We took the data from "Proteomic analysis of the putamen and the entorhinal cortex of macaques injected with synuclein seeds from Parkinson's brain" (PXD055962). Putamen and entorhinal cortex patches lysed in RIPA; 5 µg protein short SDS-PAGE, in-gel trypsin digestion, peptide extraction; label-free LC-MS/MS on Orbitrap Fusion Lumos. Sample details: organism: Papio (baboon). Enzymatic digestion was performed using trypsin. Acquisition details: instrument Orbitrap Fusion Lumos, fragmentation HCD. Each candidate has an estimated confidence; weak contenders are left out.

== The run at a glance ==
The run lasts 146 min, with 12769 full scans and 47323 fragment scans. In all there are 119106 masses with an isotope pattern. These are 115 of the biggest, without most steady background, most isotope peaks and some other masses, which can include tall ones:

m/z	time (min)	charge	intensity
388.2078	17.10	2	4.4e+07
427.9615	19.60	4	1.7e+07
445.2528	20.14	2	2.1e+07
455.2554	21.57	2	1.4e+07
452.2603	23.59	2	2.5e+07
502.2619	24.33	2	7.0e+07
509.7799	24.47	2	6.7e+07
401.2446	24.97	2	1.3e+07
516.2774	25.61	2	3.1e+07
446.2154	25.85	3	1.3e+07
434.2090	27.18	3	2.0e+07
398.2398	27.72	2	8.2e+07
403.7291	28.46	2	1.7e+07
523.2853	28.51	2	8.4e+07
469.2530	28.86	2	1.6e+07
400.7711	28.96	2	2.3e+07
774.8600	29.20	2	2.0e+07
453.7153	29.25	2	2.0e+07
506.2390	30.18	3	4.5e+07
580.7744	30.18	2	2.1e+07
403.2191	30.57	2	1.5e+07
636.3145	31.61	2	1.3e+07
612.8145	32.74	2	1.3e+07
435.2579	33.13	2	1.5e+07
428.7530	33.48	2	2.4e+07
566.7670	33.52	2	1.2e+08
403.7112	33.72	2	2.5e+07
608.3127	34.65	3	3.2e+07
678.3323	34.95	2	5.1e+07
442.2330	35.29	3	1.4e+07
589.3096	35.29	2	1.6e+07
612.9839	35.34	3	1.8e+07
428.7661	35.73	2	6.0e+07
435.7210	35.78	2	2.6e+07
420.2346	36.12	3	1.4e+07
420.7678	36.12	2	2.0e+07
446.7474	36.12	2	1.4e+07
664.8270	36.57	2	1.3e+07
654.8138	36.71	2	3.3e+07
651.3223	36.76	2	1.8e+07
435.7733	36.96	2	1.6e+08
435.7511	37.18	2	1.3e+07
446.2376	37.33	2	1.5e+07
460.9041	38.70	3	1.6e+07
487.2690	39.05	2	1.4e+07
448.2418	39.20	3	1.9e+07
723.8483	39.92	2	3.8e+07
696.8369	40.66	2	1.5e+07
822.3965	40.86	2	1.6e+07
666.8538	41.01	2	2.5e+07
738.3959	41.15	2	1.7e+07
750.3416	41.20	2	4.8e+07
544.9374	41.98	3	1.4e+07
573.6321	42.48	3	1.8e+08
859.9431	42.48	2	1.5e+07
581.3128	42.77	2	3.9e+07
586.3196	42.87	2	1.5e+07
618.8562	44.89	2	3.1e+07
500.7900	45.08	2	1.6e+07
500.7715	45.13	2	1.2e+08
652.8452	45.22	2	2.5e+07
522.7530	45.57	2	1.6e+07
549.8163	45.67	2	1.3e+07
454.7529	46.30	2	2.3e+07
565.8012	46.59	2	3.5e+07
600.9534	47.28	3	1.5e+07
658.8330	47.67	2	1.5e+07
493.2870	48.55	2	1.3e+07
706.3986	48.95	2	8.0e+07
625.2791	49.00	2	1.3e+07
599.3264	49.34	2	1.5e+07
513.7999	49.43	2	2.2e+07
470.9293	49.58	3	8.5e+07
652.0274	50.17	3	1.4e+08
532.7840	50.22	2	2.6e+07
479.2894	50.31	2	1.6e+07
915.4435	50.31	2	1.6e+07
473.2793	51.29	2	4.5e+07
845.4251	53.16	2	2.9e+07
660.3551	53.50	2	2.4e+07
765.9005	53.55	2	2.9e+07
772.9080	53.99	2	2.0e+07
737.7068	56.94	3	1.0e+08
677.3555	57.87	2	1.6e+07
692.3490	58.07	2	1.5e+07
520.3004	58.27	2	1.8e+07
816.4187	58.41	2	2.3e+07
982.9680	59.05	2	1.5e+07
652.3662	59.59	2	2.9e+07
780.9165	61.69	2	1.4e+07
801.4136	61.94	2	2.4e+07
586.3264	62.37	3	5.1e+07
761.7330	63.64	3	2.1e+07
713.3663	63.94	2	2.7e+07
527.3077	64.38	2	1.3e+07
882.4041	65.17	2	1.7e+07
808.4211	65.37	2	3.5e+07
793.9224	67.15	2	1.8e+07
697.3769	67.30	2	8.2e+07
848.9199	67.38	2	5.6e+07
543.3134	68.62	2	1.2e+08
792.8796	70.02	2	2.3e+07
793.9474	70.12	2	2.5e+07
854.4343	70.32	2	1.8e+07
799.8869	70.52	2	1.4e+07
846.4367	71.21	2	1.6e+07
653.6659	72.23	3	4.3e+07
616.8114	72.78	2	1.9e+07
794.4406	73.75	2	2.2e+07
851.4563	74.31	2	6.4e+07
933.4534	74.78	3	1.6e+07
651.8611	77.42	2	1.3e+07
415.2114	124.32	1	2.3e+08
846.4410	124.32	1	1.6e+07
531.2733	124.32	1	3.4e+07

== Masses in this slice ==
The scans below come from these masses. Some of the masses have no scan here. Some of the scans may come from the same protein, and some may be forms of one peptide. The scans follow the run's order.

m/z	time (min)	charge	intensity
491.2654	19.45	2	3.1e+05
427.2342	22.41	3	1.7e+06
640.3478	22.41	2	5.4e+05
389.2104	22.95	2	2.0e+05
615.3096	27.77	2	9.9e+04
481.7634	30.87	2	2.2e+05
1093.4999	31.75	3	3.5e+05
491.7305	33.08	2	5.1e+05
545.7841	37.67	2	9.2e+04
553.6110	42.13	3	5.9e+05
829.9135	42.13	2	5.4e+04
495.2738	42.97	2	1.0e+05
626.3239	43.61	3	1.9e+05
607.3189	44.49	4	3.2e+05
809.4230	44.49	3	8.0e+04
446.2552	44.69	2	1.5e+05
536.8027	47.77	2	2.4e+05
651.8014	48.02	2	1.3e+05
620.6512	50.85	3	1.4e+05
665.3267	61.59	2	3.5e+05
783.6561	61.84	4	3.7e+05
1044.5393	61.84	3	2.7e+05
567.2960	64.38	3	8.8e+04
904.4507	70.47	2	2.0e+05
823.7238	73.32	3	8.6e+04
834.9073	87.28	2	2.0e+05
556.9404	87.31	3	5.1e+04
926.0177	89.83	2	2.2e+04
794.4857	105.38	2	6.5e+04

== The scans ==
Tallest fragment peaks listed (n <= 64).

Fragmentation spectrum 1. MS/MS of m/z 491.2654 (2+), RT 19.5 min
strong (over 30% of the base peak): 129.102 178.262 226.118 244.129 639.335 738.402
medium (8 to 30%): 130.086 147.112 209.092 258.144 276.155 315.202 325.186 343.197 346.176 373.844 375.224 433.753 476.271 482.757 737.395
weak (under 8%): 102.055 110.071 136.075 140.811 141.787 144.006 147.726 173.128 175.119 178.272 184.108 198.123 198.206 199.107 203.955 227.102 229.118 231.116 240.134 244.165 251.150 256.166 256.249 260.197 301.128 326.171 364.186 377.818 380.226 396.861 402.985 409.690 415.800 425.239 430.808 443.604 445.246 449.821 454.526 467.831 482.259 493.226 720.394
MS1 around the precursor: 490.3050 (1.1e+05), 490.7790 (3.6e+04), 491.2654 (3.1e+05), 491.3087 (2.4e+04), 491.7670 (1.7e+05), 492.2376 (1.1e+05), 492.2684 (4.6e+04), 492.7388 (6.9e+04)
Peaks accounted for: 738.402: y6+ | 129.102: y1-H2O+ | 639.335: y5+ | 226.118: b2-H2O+ | 244.129: b2+ | 147.112: y1+ | 343.197: b3+ | 433.753: y7++ | 258.144: y2-H2O+ | 276.155: y2+ | 476.271: y4+ | 130.086: y1-NH3+ | 346.176: internal-VYT-H2O | 325.186: b3-H2O+ | 482.757: precursor-NH3++ | 375.224: y3+ | 315.202: a3+ | 229.118: internal-VE | 425.239: y7-NH3++ | 482.259: precursor-H2O++ | 136.075: immonium Y | 326.171: b3-NH3+ | 493.226: internal-YTVE | 227.102: b2-NH3+ | 364.186: internal-VYT | 720.394: y6-H2O+ | 102.055: immonium E
Top candidate: DKVYTVEK
P(correct): 0.99
Source protein: Phosphoglucomutase-1 (A0A2I3N9B2, Papio anubis)

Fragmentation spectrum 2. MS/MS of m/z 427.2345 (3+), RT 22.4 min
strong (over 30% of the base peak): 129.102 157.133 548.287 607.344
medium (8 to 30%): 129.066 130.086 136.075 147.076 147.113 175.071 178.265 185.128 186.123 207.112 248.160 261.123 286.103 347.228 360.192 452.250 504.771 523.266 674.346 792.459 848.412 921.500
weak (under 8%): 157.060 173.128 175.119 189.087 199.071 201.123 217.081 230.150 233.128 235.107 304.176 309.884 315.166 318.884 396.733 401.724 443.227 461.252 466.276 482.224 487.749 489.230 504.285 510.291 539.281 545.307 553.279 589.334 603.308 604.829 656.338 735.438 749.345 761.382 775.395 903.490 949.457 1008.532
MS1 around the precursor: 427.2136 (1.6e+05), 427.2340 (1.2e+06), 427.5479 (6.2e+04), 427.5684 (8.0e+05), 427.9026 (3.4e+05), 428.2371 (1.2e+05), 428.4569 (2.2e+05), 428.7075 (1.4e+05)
Peaks accounted for: 157.133: a2+ | 607.344: y5+ | 548.287: y10++ | 129.102: y1-H2O+ | 792.459: y7+ | 248.160: y2+ | 136.075: immonium Y | 185.128: b2+ | 147.113: y1+ | 504.771: y9++ | 186.123: internal-GK | 921.500: y8+ | 452.250: y8-H2O++ | 147.076: internal-SS-CO | 130.086: y1-NH3+ | 175.071: internal-SS | 360.192: internal-PYV | 261.123: internal-PY | 347.228: y3+ | 539.281: y10-H2O++ | 157.060: internal-SS-H2O | 230.150: y2-H2O+ | 461.252: y8++ | 189.087: internal-SE-CO | 396.733: y7++ | 735.438: y6+ | 903.490: y8-H2O+ | 604.829: y11++ | 1008.532: y9+ | 233.128: internal-PY-CO | 201.123: internal-LS | 510.291: y4+ | 217.081: internal-SE | 315.166: internal-EGK | 589.334: y5-H2O+ | 304.176: y5++ | 199.071: internal-SE-H2O | 173.128: internal-LS-CO
Top candidate: ALSSEGKPYVTK
P(correct): 0.99
Source protein: Spectrin alpha chain, non-erythrocytic 1 (SPTAN1, A0A2I3M9C3, Papio anubis)

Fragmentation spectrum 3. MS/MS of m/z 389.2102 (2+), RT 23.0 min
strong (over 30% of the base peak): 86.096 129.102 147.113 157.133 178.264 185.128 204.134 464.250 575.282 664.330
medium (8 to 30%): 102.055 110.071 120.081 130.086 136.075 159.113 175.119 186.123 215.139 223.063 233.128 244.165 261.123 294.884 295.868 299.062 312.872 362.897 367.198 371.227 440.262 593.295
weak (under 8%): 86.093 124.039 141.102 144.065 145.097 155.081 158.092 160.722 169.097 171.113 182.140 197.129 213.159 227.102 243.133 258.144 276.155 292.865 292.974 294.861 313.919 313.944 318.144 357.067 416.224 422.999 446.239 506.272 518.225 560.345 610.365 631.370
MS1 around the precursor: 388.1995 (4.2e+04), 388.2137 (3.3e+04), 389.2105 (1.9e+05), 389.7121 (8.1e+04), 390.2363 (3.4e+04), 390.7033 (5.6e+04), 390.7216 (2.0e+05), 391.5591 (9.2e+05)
Peaks accounted for: 86.096: immonium L/I | 464.250: y4+ | 157.133: a2+ | 204.134: y2+ | 575.282: y5-H2O+ | 129.102: y1-H2O+ | 664.330: y6+ | 147.113: y1+ | 185.128: b2+ | 136.075: immonium Y | 130.086: y1-NH3+ | 367.198: y3+ | 233.128: internal-PY-CO | 102.055: immonium E | 593.295: y5+ | 261.123: internal-PY | 186.123: y2-H2O+ | 318.144: internal-PYG | 227.102: internal-EP | 446.239: y4-H2O+
Top candidate: LAEPYGK
P(correct): 0.99
Source protein: Matrin-3 (MATR3, A0A2I3M6C5, Papio anubis)

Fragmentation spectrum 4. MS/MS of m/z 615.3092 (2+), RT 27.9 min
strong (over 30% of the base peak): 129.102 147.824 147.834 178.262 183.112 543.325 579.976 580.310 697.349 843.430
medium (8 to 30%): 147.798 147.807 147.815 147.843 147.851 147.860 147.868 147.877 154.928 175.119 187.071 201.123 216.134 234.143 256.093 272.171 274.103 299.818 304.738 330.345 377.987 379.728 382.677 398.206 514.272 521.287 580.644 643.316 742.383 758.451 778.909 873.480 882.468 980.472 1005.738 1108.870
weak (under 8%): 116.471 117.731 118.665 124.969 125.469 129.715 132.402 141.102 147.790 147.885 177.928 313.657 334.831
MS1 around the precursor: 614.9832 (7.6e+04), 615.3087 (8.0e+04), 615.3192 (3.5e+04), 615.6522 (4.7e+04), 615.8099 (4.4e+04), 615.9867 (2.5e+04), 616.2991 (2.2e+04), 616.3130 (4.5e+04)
Peaks accounted for: 843.430: y7+ | 742.383: y6+ | 643.316: y5+ | 175.119: y1+ | 514.272: y4+ | 187.071: b2+ | 274.103: b3+ | 272.171: y2+ | 256.093: b3-H2O+
Top candidate: GESLTVENQPR
P(correct): 0.90
Source protein: Exocyst complex component Sec8 (EXOC4, A0A8I5N4E6, Papio anubis)

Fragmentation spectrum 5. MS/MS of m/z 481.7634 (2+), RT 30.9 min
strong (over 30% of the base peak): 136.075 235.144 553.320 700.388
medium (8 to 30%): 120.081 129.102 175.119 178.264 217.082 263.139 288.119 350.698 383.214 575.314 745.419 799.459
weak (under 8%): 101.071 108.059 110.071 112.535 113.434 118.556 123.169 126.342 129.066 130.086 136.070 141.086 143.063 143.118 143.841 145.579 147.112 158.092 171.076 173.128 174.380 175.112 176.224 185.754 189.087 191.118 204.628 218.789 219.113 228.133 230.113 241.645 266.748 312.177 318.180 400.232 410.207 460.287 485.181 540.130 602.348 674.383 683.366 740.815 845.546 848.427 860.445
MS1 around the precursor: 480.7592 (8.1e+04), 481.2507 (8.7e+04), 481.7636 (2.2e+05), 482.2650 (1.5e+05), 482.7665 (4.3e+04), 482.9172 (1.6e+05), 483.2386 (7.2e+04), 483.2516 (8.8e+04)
Peaks accounted for: 700.388: y6+ | 235.144: a2+ | 136.075: immonium Y | 553.320: y5+ | 263.139: b2+ | 175.119: y1+ | 383.214: y3+ | 120.081: immonium F | 350.698: y6++ | 799.459: y7+ | 110.071: immonium H | 410.207: b3+ | 312.177: y2+ | 191.118: internal-FA-CO | 241.645: y4++ | 400.232: y7++ | 219.113: internal-FA | 683.366: y6-NH3+ | 318.180: internal-VFA | 158.092: y1-NH3+
Top candidate: YVFAVAHR
P(correct): 0.99
Source protein: NADH dehydrogenase [ubiquinone] 1 alpha subcomplex subunit 9, mitochondrial (NDUFA9, A0A096MT44, Papio anubis)

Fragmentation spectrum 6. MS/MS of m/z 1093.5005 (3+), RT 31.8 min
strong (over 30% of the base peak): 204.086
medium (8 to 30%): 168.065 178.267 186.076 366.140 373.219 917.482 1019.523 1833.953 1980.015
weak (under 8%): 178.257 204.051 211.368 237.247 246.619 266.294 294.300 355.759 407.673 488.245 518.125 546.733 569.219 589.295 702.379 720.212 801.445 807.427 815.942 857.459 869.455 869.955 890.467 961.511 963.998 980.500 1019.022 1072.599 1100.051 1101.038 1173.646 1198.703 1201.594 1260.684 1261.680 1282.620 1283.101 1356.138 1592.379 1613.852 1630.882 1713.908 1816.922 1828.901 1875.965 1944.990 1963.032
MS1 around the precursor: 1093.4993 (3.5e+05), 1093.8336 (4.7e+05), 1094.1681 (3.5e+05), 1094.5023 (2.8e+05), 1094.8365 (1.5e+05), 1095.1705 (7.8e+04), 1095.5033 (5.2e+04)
Peaks accounted for: 204.086: ox HexNAc | 186.076: ox HexNAc-H2O | 373.219: y3+ | 168.065: ox HexNAc-2H2O | 917.482: Y1++ | 1833.953: Y1+ | 1980.015: Y1+Fuc+ | 366.140: ox HexHexNAc | 1019.523: Y2++ isotope | 1630.882: Y0+ | 815.942: Y0++ | 1019.022: Y2++ | 702.379: y6+ | 1100.051: Y3++ | 801.445: y7+ | 589.295: y5+ | 1173.646: y11+ | 1261.680: y12+ isotope | 1072.599: y10+ | 1260.684: y12+ | 488.245: y4+
Top candidate: GKAN(HexNAc5Hex3Fuc1)STGTLVITDPTR
P(correct): 0.90
Source protein: Contactin-1 (CNTN1, A0A096MQ08, Papio anubis)

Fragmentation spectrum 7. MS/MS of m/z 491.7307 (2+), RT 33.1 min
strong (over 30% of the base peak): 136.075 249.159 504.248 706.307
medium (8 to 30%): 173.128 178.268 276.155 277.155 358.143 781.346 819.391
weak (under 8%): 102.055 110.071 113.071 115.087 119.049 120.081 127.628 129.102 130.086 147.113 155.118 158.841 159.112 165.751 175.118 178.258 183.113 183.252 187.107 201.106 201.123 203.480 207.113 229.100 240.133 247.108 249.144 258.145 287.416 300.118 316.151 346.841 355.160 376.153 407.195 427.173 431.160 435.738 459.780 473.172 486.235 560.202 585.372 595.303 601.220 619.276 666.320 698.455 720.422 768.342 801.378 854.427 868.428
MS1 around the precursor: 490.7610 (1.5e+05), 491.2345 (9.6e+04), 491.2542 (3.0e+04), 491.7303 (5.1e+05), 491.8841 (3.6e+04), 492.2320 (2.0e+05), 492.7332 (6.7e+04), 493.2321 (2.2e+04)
Peaks accounted for: 136.075: immonium Y | 249.159: a2+ | 706.307: y6+ | 504.248: y4+ | 819.391: y7+ | 173.128: internal-LS-CO | 277.155: b2+ | 358.143: internal-PME | 276.155: y2+ | 258.145: y2-H2O+ | 129.102: y1-H2O+ | 147.113: y1+ | 201.123: internal-LS | 619.276: y5+ | 229.100: internal-PM | 130.086: y1-NH3+ | 407.195: y3+ | 300.118: internal-SDP | 486.235: y4-H2O+ | 316.151: internal-LSD | 801.378: y7-H2O+ | 431.160: internal-SDPM | 201.106: internal-PM-CO | 473.172: internal-DPME | 102.055: immonium E | 183.113: internal-LS-H2O
Top candidate: YLSDPMEK
P(correct): 0.99
Source protein: Synaptoporin (SYNPR, A0A2I3MHF0, Papio anubis)

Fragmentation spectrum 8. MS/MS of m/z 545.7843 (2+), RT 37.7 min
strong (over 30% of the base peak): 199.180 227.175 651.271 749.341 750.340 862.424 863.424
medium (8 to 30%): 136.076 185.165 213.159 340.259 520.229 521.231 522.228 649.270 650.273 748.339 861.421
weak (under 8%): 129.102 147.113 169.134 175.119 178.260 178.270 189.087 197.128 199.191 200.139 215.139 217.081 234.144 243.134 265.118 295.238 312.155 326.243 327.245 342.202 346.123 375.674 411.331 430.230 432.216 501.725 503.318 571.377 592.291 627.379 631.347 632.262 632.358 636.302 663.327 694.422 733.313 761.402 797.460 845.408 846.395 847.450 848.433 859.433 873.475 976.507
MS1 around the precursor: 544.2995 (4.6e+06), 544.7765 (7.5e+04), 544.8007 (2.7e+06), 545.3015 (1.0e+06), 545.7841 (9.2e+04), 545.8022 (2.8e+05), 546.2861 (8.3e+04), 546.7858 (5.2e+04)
Peaks accounted for: 215.139: a2+ | 848.433: y8+ | 234.144: y2+ | 129.102: y1-H2O+ | 632.358: y6+ | 147.113: y1+ | 243.134: b2+ | 503.318: y5+ | 312.155: b3-H2O+ | 761.402: y7+
Top candidate: ELSEELGVSK
P(correct): 0.90
Source protein: EPM2A interacting protein 1 (EPM2AIP1, A0A096N9X5, Papio anubis)
Probable co-eluting peptide: LIIVEGC(cam)QR, 2+, precursor 544.30. Ions: 175.119: y1+ | 227.175: b2+ | 340.259: b3+ | 520.229: y4+ | 649.270: y5+ | 748.339: y6+ | 861.421: y7+

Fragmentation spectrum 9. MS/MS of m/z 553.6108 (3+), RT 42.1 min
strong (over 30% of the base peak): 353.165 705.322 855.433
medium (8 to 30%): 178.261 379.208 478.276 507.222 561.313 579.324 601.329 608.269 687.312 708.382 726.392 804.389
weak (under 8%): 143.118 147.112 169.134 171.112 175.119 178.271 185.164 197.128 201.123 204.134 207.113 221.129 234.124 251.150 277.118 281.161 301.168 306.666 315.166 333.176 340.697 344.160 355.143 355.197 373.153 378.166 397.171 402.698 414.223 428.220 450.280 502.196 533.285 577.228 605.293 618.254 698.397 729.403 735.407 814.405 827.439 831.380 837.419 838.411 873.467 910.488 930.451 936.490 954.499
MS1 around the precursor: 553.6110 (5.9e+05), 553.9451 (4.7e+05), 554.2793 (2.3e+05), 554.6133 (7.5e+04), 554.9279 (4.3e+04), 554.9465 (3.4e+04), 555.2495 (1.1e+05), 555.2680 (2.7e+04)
Peaks accounted for: 705.322: y6+ | 855.433: b7+ | 353.165: y6++ | 608.269: y5+ | 507.222: y4+ | 726.392: b6+ | 579.324: b5+ | 708.382: b6-H2O+ | 379.208: b3+ | 804.389: y7+ | 478.276: b4+ | 687.312: y6-H2O+ | 561.313: b5-H2O+ | 251.150: b2+ | 954.499: b8+ | 827.439: a7+ | 502.196: internal-PTC(pam)E | 204.134: y2+ | 277.118: internal-FE | 837.419: b7-H2O+ | 428.220: b7++ | 402.698: y7++ | 147.112: y1+ | 201.123: internal-VT | 373.153: internal-PTC(pam) | 333.176: y3+ | 838.411: b7-NH3+ | 355.143: internal-PTC(pam)-H2O | 698.397: a6+ | 169.134: internal-VP-CO | 450.280: a4+ | 344.160: y6-H2O++ | 936.490: b8-H2O+ | 315.166: y3-H2O+ | 378.166: internal-TFE | 197.128: internal-VP | 281.161: b5-H2O++
Top candidate: LHQVTFEVPTC(pam)EGK
P(correct): 0.90
Source protein: Synaptoporin (SYNPR, A0A2I3MHF0, Papio anubis)

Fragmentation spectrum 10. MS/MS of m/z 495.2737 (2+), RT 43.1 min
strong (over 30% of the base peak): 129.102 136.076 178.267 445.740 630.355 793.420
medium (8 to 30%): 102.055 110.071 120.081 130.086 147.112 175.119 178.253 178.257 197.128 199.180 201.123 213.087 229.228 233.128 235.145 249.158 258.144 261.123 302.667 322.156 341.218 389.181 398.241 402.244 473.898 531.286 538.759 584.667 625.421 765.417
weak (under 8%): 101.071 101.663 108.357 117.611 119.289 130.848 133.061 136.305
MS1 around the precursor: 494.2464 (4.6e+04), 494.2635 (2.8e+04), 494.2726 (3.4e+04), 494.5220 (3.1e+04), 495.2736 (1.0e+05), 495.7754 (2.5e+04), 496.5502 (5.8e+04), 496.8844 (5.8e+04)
Peaks accounted for: 136.076: immonium Y | 445.740: y8++ | 630.355: y6+ | 793.420: y7+ | 175.119: y1+ | 531.286: y5+ | 102.055: immonium E | 402.244: y4+ | 197.128: b2+
Top candidate: VPYVELGGR
P(correct): 0.99
Source protein: a variant or close relative of Synaptotagmin (SYT1, A0A096MSC6, Papio anubis)

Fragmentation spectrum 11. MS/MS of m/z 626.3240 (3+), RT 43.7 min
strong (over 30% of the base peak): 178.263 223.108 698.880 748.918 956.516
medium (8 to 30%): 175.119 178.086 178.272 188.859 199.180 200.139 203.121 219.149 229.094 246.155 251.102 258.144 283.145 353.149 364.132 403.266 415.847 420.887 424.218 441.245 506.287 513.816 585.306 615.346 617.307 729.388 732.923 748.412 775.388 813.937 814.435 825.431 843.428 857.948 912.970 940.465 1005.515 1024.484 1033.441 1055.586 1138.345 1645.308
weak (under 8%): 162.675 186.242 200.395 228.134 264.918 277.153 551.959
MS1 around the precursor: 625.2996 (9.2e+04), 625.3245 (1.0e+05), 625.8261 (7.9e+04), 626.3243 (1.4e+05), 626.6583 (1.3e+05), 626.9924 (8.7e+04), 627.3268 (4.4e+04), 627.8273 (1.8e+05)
Peaks accounted for: 698.880: y13++ | 748.918: y14++ isotope | 223.108: a2+ | 956.516: y8+ | 748.412: y14++ | 1055.586: y9+ | 814.435: y15++ isotope | 843.428: y7+ | 813.937: y15++ | 251.102: b2+ | 615.346: y5+ | 364.132: b3-H2O+ | 403.266: y3+ | 441.245: internal-VINN | 729.388: y6+ | 258.144: y2-NH3+ | 229.094: internal-GGN
Top candidate: YSMVGGNLVINNPDKQK
P(correct): 0.99
Source protein: Contactin-1 (CNTN1, A0A096MQ08, Papio anubis)

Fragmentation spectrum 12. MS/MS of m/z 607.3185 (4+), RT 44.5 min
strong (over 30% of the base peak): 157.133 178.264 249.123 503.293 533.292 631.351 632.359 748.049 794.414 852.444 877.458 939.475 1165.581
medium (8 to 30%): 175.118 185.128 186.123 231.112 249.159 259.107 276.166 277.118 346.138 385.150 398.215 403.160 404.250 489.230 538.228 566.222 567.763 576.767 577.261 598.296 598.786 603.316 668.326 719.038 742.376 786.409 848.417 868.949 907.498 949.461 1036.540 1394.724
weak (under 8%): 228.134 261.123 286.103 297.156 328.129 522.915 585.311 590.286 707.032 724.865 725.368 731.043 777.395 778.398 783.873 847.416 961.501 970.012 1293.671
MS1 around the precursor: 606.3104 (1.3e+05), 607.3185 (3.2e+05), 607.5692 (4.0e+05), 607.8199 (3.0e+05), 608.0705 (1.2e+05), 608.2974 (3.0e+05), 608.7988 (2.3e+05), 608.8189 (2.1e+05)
Relative to scan 2, this peptide measures about 1146.56 Da heavier. The peaks in common include scan 2's b2+. Moved by the same mass, divided by the ion's charge: scan 2's y1+ to 1293.671 (y10+ here), y2+ to 1394.724 (y11+ here), y5++ to 877.458 (y14++ here), y7++ to 970.012 (y16++ here).
Peaks accounted for: 157.133: a2+ | 748.049: y19+++ | 877.458: y14++ | 794.414: y6+ | 503.293: y4+ | 631.351: y5+ | 1165.581: y9+ | 186.123: y3-H2O++ | 185.128: b2+ | 907.498: y7+ | 1036.540: y8+ | 719.038: y18+++ | 276.166: y2+ | 175.118: y1+ | 868.949: y14-NH3++ | 1394.724: y11+ | 970.012: y16++ | 1293.671: y10+ | 585.311: y14+++ | 228.134: internal-NL | 261.123: internal-PY | 777.395: y6-NH3+ | 961.501: y16-NH3++
Top candidate: ALSSEGKPYVTKEELYQNLTR
P(correct): 0.99
Source protein: Spectrin alpha chain, non-erythrocytic 1 (SPTAN1, A0A2I3M9C3, Papio anubis)
Probable co-eluting peptide: EFSGYVESGLK, 2+, precursor 608.30. Ions: 277.118: b2+ | 404.250: y4+ | 533.292: y5+ | 632.359: y6+ | 852.444: y8+ | 939.475: y9+

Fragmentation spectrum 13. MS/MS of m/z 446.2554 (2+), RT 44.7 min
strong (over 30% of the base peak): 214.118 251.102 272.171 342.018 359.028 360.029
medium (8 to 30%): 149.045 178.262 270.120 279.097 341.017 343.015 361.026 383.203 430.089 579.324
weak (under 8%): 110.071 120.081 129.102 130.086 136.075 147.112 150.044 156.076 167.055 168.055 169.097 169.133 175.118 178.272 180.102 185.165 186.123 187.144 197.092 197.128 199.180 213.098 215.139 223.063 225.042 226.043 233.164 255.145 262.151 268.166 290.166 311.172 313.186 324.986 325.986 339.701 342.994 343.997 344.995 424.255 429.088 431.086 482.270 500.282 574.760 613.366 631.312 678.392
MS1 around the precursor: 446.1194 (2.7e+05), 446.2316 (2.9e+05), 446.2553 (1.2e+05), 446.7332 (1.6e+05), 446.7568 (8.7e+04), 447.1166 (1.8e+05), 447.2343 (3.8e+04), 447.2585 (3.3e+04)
Peaks accounted for: 214.118: b2+ | 579.324: y6+ | 383.203: y4+ | 270.120: y3+ | 290.166: y6++ | 156.076: y1+ | 197.092: b2-NH3+ | 678.392: y7+ | 213.098: y2+ | 482.270: y5+ | 186.123: a2+ | 110.071: immonium H | 313.186: b3+ | 339.701: y7++
Top candidate: VNVPVIGGH
P(correct): 0.99
Source protein: Malate dehydrogenase (MDH2, A0A096NA99, Papio anubis)

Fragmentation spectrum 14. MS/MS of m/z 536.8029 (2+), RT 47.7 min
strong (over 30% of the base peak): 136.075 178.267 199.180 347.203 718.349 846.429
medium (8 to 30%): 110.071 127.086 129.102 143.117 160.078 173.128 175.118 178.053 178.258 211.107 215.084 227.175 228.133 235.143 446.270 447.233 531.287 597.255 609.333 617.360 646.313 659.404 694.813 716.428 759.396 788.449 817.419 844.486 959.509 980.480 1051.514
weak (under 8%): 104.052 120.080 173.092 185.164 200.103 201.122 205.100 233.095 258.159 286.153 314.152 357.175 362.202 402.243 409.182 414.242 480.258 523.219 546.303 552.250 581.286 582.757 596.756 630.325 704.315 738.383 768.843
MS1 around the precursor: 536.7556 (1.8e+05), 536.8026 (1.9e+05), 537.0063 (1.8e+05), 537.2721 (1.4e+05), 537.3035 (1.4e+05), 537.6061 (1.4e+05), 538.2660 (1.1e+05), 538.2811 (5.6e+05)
Peaks accounted for: 846.429: y7+ | 199.180: a2+ | 175.118: y1+ | 646.313: y5+ | 227.175: b2+ | 531.287: y4+ | 959.509: y8+ | 759.396: y6+ | 402.243: y3+ | 357.175: internal-ENL | 480.258: y8++
Top candidate: ILSIDENLR
P(correct): 0.99
Source protein: EPM2A interacting protein 1 (EPM2AIP1, A0A096N9X5, Papio anubis)

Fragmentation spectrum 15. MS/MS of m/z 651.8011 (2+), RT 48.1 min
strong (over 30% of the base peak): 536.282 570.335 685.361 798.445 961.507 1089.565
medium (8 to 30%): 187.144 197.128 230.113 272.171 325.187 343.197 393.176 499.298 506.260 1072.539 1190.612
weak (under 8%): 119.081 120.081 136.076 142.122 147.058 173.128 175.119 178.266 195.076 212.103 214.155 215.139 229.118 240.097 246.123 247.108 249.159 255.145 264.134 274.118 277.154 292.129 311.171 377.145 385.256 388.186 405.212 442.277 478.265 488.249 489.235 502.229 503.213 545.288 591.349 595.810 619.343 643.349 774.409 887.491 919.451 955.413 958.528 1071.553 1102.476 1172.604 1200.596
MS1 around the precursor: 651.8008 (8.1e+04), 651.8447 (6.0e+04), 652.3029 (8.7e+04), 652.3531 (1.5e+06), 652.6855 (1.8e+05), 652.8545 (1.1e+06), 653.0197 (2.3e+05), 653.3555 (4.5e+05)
Peaks accounted for: 175.119: y1+ | 136.076: immonium Y | 173.128: a2+ | 1102.476: y9+ | 955.413: y8+ | 120.081: immonium F
Top candidate: SLFDQAESSYR
P(correct): 0.90
Source protein: Elongation factor 1-delta (EEF1D, A0A2I3NI67, Papio anubis)
Probable co-eluting peptide: ITQYLDAGGIPR, 2+, precursor 652.35. Ions: 215.139: b2+ | 272.171: y2+ | 343.197: b3+ | 385.256: y3+ | 442.277: y4+ | 499.298: y5+ | 506.260: b4+ | 570.335: y6+ | 619.343: b5+ | 685.361: y7+ | 798.445: y8+ | 919.451: b9+ | 961.507: y9+ | 1089.565: y10+ | 1190.612: y11+

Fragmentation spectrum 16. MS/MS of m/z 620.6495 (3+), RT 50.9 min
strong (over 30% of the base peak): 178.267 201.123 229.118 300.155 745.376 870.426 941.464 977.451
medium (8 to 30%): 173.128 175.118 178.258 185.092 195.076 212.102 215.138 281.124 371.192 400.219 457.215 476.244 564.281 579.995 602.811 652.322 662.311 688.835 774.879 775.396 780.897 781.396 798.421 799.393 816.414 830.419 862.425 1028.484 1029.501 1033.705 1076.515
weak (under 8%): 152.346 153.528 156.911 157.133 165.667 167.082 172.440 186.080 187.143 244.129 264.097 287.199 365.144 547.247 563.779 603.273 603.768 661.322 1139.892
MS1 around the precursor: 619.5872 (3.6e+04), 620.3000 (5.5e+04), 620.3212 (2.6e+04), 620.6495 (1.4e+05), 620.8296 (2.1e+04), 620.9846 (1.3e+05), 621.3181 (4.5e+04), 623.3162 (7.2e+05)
Peaks accounted for: 201.123: a2+ | 977.451: y9+ | 300.155: b3+ | 229.118: b2+ | 745.376: y14++ | 662.311: y6+ | 862.425: y8+ | 816.414: y16++ | 781.396: y15++ isotope | 688.835: y13++ | 371.192: b4+ | 1076.515: y10+ | 175.118: y1+ | 780.897: y15++ | 476.244: y4+ | 602.811: y11++ | 775.396: y7+ | 400.219: internal-GDKV | 244.129: internal-DK
Top candidate: DLAALGDKVN(deam)SLGETAER
P(correct): 0.99
Source protein: Spectrin alpha chain, non-erythrocytic 1 (SPTAN1, A0A2I3M9C3, Papio anubis)

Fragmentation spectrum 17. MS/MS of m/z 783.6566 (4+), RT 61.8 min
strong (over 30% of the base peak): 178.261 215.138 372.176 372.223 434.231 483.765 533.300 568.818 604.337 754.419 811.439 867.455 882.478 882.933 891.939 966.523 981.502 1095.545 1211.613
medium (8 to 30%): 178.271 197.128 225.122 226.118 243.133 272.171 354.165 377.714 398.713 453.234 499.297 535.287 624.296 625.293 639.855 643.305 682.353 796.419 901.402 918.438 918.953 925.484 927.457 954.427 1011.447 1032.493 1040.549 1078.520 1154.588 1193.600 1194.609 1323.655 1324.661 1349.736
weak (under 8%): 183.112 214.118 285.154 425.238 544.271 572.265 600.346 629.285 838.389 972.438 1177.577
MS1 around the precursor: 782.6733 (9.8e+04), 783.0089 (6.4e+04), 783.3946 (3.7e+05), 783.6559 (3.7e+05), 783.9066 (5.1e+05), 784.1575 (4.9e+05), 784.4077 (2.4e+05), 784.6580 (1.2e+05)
Peaks accounted for: 568.818: b12++ | 533.300: b11++ | 483.765: b10++ | 811.439: y9+ | 891.939: y22++ | 604.337: b13++ | 754.419: y8+ | 1211.613: y15+ | 966.523: b10+ | 867.455: b9+ | 882.478: y10+ | 882.933: y22-H2O++ | 434.231: b9++ | 197.128: internal-PV | 272.171: y2+ | 639.855: b14++ | 226.118: internal-AGP | 499.297: y5+ | 927.457: y23++ | 398.713: b8++ | 1154.588: y14+ | 1349.736: b15+ | 377.714: y8++ | 1193.600: y15-H2O+ | 1040.549: y12+ | 796.419: b8+ | 214.118: internal-AAA | 600.346: y6+ | 285.154: internal-AAAA
Top candidate: (ac)-AASKPVEAAVVAAAAPSSGSGVGGGGTAGPGTGGLPR
P(correct): 0.90
Source protein: Mitochondrial import receptor subunit TOM70 (A0A096MTQ6, Papio anubis)

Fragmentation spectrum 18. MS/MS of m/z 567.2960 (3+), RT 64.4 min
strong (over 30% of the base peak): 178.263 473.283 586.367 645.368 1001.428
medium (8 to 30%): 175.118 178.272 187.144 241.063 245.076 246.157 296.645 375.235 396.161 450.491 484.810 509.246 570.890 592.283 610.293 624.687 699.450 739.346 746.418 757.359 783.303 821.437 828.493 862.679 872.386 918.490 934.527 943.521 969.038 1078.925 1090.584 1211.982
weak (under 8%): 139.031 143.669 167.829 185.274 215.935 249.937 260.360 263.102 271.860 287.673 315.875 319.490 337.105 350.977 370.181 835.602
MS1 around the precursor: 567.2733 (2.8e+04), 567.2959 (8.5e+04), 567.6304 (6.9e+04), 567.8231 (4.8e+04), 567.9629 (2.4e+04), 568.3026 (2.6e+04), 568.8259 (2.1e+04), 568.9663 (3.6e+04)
Peaks accounted for: 586.367: y5+ | 473.283: y4+ | 1001.428: b9+ | 699.450: y6+ | 509.246: b5+ | 943.521: y8+ | 828.493: y7+ | 296.645: b6-H2O++ | 396.161: b4+ | 592.283: b6-H2O+ | 872.386: b8+ | 175.118: y1+ | 245.076: internal-DE | 610.293: b6+ | 1090.584: y9+ | 246.157: y2+ | 757.359: b7+ | 739.346: b7-H2O+ | 370.181: b7-H2O++ | 263.102: internal-FD
Top candidate: HSGNITFDEIINIAR
P(correct): 0.99
Source protein: Large ribosomal subunit protein uL11 (A0A096N7R0, Papio anubis)

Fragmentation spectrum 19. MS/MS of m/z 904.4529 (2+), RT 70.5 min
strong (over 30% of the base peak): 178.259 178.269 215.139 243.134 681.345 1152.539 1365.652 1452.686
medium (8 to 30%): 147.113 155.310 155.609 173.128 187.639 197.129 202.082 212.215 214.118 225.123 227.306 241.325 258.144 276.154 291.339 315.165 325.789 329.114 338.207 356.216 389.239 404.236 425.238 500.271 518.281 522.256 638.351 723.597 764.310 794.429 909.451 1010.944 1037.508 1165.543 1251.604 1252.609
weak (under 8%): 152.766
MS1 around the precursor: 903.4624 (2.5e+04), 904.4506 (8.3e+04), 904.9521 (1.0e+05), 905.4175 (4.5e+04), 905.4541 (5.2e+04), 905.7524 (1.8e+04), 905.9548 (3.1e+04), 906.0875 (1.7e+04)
Peaks accounted for: 1152.539: y9+ | 215.139: a2+ | 243.134: b2+ | 1452.686: y12+ | 1365.652: y11+ | 681.345: y5+ | 338.207: b3-H2O+ | 518.281: y4+ | 1252.609: y10+ isotope | 1251.604: y10+ | 225.123: b2-H2O+ | 276.154: y2+ | 794.429: y6+ | 1037.508: y8+ | 258.144: y2-H2O+ | 202.082: internal-SN | 638.351: b6-H2O+ | 389.239: y3+ | 425.238: b4-H2O+ | 909.451: y7+ | 356.216: b3+ | 500.271: y4-H2O+ | 315.165: internal-LSN | 214.118: internal-NV | 147.113: y1+
Top candidate: ELLSNVDQDIYELEK
P(correct): 0.99
Source protein: Rho guanine nucleotide exchange factor 2 (ARHGEF2, A0A2I3MNQ9, Papio anubis)

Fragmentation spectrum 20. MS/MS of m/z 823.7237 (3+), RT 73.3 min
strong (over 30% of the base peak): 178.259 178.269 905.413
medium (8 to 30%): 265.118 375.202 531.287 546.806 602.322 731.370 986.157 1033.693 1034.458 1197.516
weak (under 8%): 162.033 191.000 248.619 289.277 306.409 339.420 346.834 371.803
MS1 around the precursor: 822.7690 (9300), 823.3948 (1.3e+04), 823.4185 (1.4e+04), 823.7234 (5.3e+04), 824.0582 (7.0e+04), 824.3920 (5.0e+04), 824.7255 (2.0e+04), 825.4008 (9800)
Peaks accounted for: 905.413: y7+ | 1034.458: y8+ | 602.322: y5+ | 1197.516: y9+ | 731.370: y6+ | 531.287: y4+ | 375.202: b3+
Top candidate: IFNIQLEDEGIYEC(pam)EAENIR
P(correct): 0.40
Runners-up: something else (prob. 0.60)
Source protein: Contactin-1 (CNTN1, A0A096MQ08, Papio anubis), if the peptide is right

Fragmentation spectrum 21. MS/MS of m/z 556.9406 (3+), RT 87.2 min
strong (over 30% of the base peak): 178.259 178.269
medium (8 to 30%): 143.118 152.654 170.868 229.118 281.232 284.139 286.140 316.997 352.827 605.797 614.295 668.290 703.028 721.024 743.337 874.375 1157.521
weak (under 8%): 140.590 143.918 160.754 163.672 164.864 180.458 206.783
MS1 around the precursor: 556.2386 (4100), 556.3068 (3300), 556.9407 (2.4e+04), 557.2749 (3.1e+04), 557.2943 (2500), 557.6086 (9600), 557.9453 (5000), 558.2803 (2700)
Peaks accounted for: 874.375: y6+ | 743.337: y5+ | 143.118: a2+ | 614.295: y4+ | 1157.521: y8+ | 286.140: b3+
Top candidate: AVDLIPWMEYEFR
P(correct): 0.90
Source protein: Contactin-1 (CNTN1, A0A096MQ08, Papio anubis)

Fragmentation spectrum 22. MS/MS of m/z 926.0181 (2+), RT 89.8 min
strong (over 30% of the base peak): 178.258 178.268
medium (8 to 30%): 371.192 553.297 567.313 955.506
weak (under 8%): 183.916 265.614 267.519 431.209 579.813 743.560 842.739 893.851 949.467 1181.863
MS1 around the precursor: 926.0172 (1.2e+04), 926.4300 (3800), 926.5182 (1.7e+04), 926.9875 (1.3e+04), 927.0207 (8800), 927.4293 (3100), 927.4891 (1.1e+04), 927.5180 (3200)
Peaks accounted for: 553.297: y5+ | 955.506: y9+ | 371.192: b3+
Top candidate: LEQLVSILMASIPPPDK
P(correct): 0.60
Runners-up: something else (prob. 0.40)
Source protein: Purine nucleoside phosphorylase (PNP, A0A096NNL8, Papio anubis), if the peptide is right

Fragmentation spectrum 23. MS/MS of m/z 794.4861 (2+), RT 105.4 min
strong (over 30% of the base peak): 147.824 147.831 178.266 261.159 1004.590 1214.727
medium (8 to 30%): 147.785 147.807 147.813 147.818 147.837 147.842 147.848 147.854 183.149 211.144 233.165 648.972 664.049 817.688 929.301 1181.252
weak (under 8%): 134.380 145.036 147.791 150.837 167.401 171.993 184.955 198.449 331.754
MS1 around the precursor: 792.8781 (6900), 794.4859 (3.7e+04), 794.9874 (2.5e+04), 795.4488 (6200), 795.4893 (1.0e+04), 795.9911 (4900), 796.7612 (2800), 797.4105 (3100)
Peaks accounted for: 1004.590: y8+ | 1214.727: y10+ | 261.159: b2+ | 233.165: a2+
Top candidate: LFLPLPLPLFVYR
P(correct): 0.90
Source protein: NADH dehydrogenase [ubiquinone] 1 alpha subcomplex subunit 9, mitochondrial (NDUFA9, A0A096MT44, Papio anubis)

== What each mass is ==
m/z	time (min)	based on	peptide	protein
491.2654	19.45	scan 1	DKVYTVEK	Phosphoglucomutase-1 (A0A2I3N9B2)
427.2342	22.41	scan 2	ALSSEGKPYVTK	SPTAN1
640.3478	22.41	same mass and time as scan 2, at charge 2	ALSSEGKPYVTK	SPTAN1
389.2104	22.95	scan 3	LAEPYGK	MATR3
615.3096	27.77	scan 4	GESLTVENQPR	EXOC4
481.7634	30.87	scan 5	YVFAVAHR	NDUFA9
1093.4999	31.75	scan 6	GKAN(HexNAc5Hex3Fuc1)STGTLVITDPTR	CNTN1
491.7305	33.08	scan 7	YLSDPMEK	SYNPR
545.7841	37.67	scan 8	ELSEELGVSK	EPM2AIP1
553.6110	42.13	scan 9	LHQVTFEVPTC(pam)EGK	SYNPR
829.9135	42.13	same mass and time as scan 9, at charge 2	LHQVTFEVPTC(pam)EGK	SYNPR
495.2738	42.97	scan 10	VPYVELGGR	a variant or close relative of SYT1
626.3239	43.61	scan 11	YSMVGGNLVINNPDKQK	CNTN1
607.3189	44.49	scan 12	ALSSEGKPYVTKEELYQNLTR	SPTAN1
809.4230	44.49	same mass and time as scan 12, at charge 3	ALSSEGKPYVTKEELYQNLTR	SPTAN1
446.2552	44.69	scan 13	VNVPVIGGH	MDH2
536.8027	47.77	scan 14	ILSIDENLR	EPM2AIP1
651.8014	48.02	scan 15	SLFDQAESSYR	EEF1D
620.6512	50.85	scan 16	DLAALGDKVN(deam)SLGETAER	SPTAN1
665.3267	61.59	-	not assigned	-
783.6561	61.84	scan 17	(ac)-AASKPVEAAVVAAAAPSSGSGVGGGGTAGPGTGGLPR	Mitochondrial import receptor subunit TOM70 (A0A096MTQ6)
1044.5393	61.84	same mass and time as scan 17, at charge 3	(ac)-AASKPVEAAVVAAAAPSSGSGVGGGGTAGPGTGGLPR	Mitochondrial import receptor subunit TOM70 (A0A096MTQ6)
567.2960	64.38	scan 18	HSGNITFDEIINIAR	Large ribosomal subunit protein uL11 (A0A096N7R0)
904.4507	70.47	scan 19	ELLSNVDQDIYELEK	ARHGEF2
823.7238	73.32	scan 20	IFNIQLEDEGIYEC(pam)EAENIR (only a guess)	CNTN1, if the peptide is right
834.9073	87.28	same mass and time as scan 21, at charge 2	AVDLIPWMEYEFR	CNTN1
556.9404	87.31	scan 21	AVDLIPWMEYEFR	CNTN1
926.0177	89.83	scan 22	LEQLVSILMASIPPPDK (uncertain)	PNP, if the peptide is right
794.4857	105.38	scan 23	LFLPLPLPLFVYR	NDUFA9

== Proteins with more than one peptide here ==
- Scans 2, 12 and 16: 3 peptides of Spectrin alpha chain, non-erythrocytic 1 (SPTAN1, A0A2I3M9C3, Papio anubis). These scans cover residues 1417-1434 and 2556-2576 of its 2613 residues.
- Scans 5 and 23: 2 peptides of NADH dehydrogenase [ubiquinone] 1 alpha subcomplex subunit 9, mitochondrial (NDUFA9, A0A096MT44, Papio anubis). These scans cover residues 279-299 of its 377 residues.
- Scans 6, 11 and 21: 3 peptides of Contactin-1 (CNTN1, A0A096MQ08, Papio anubis). These scans cover residues 125-141, 525-540 and 702-714 of its 1069 residues. Scan 20 may belong here too.
- Scans 7 and 9: 2 peptides of Synaptoporin (SYNPR, A0A2I3MHF0, Papio anubis). These scans cover residues 71-84 and 230-237 of its 285 residues.
- Scans 8 and 14: 2 peptides of EPM2A interacting protein 1 (EPM2AIP1, A0A096N9X5, Papio anubis). These scans cover residues 154-162 and 393-402 of its 607 residues.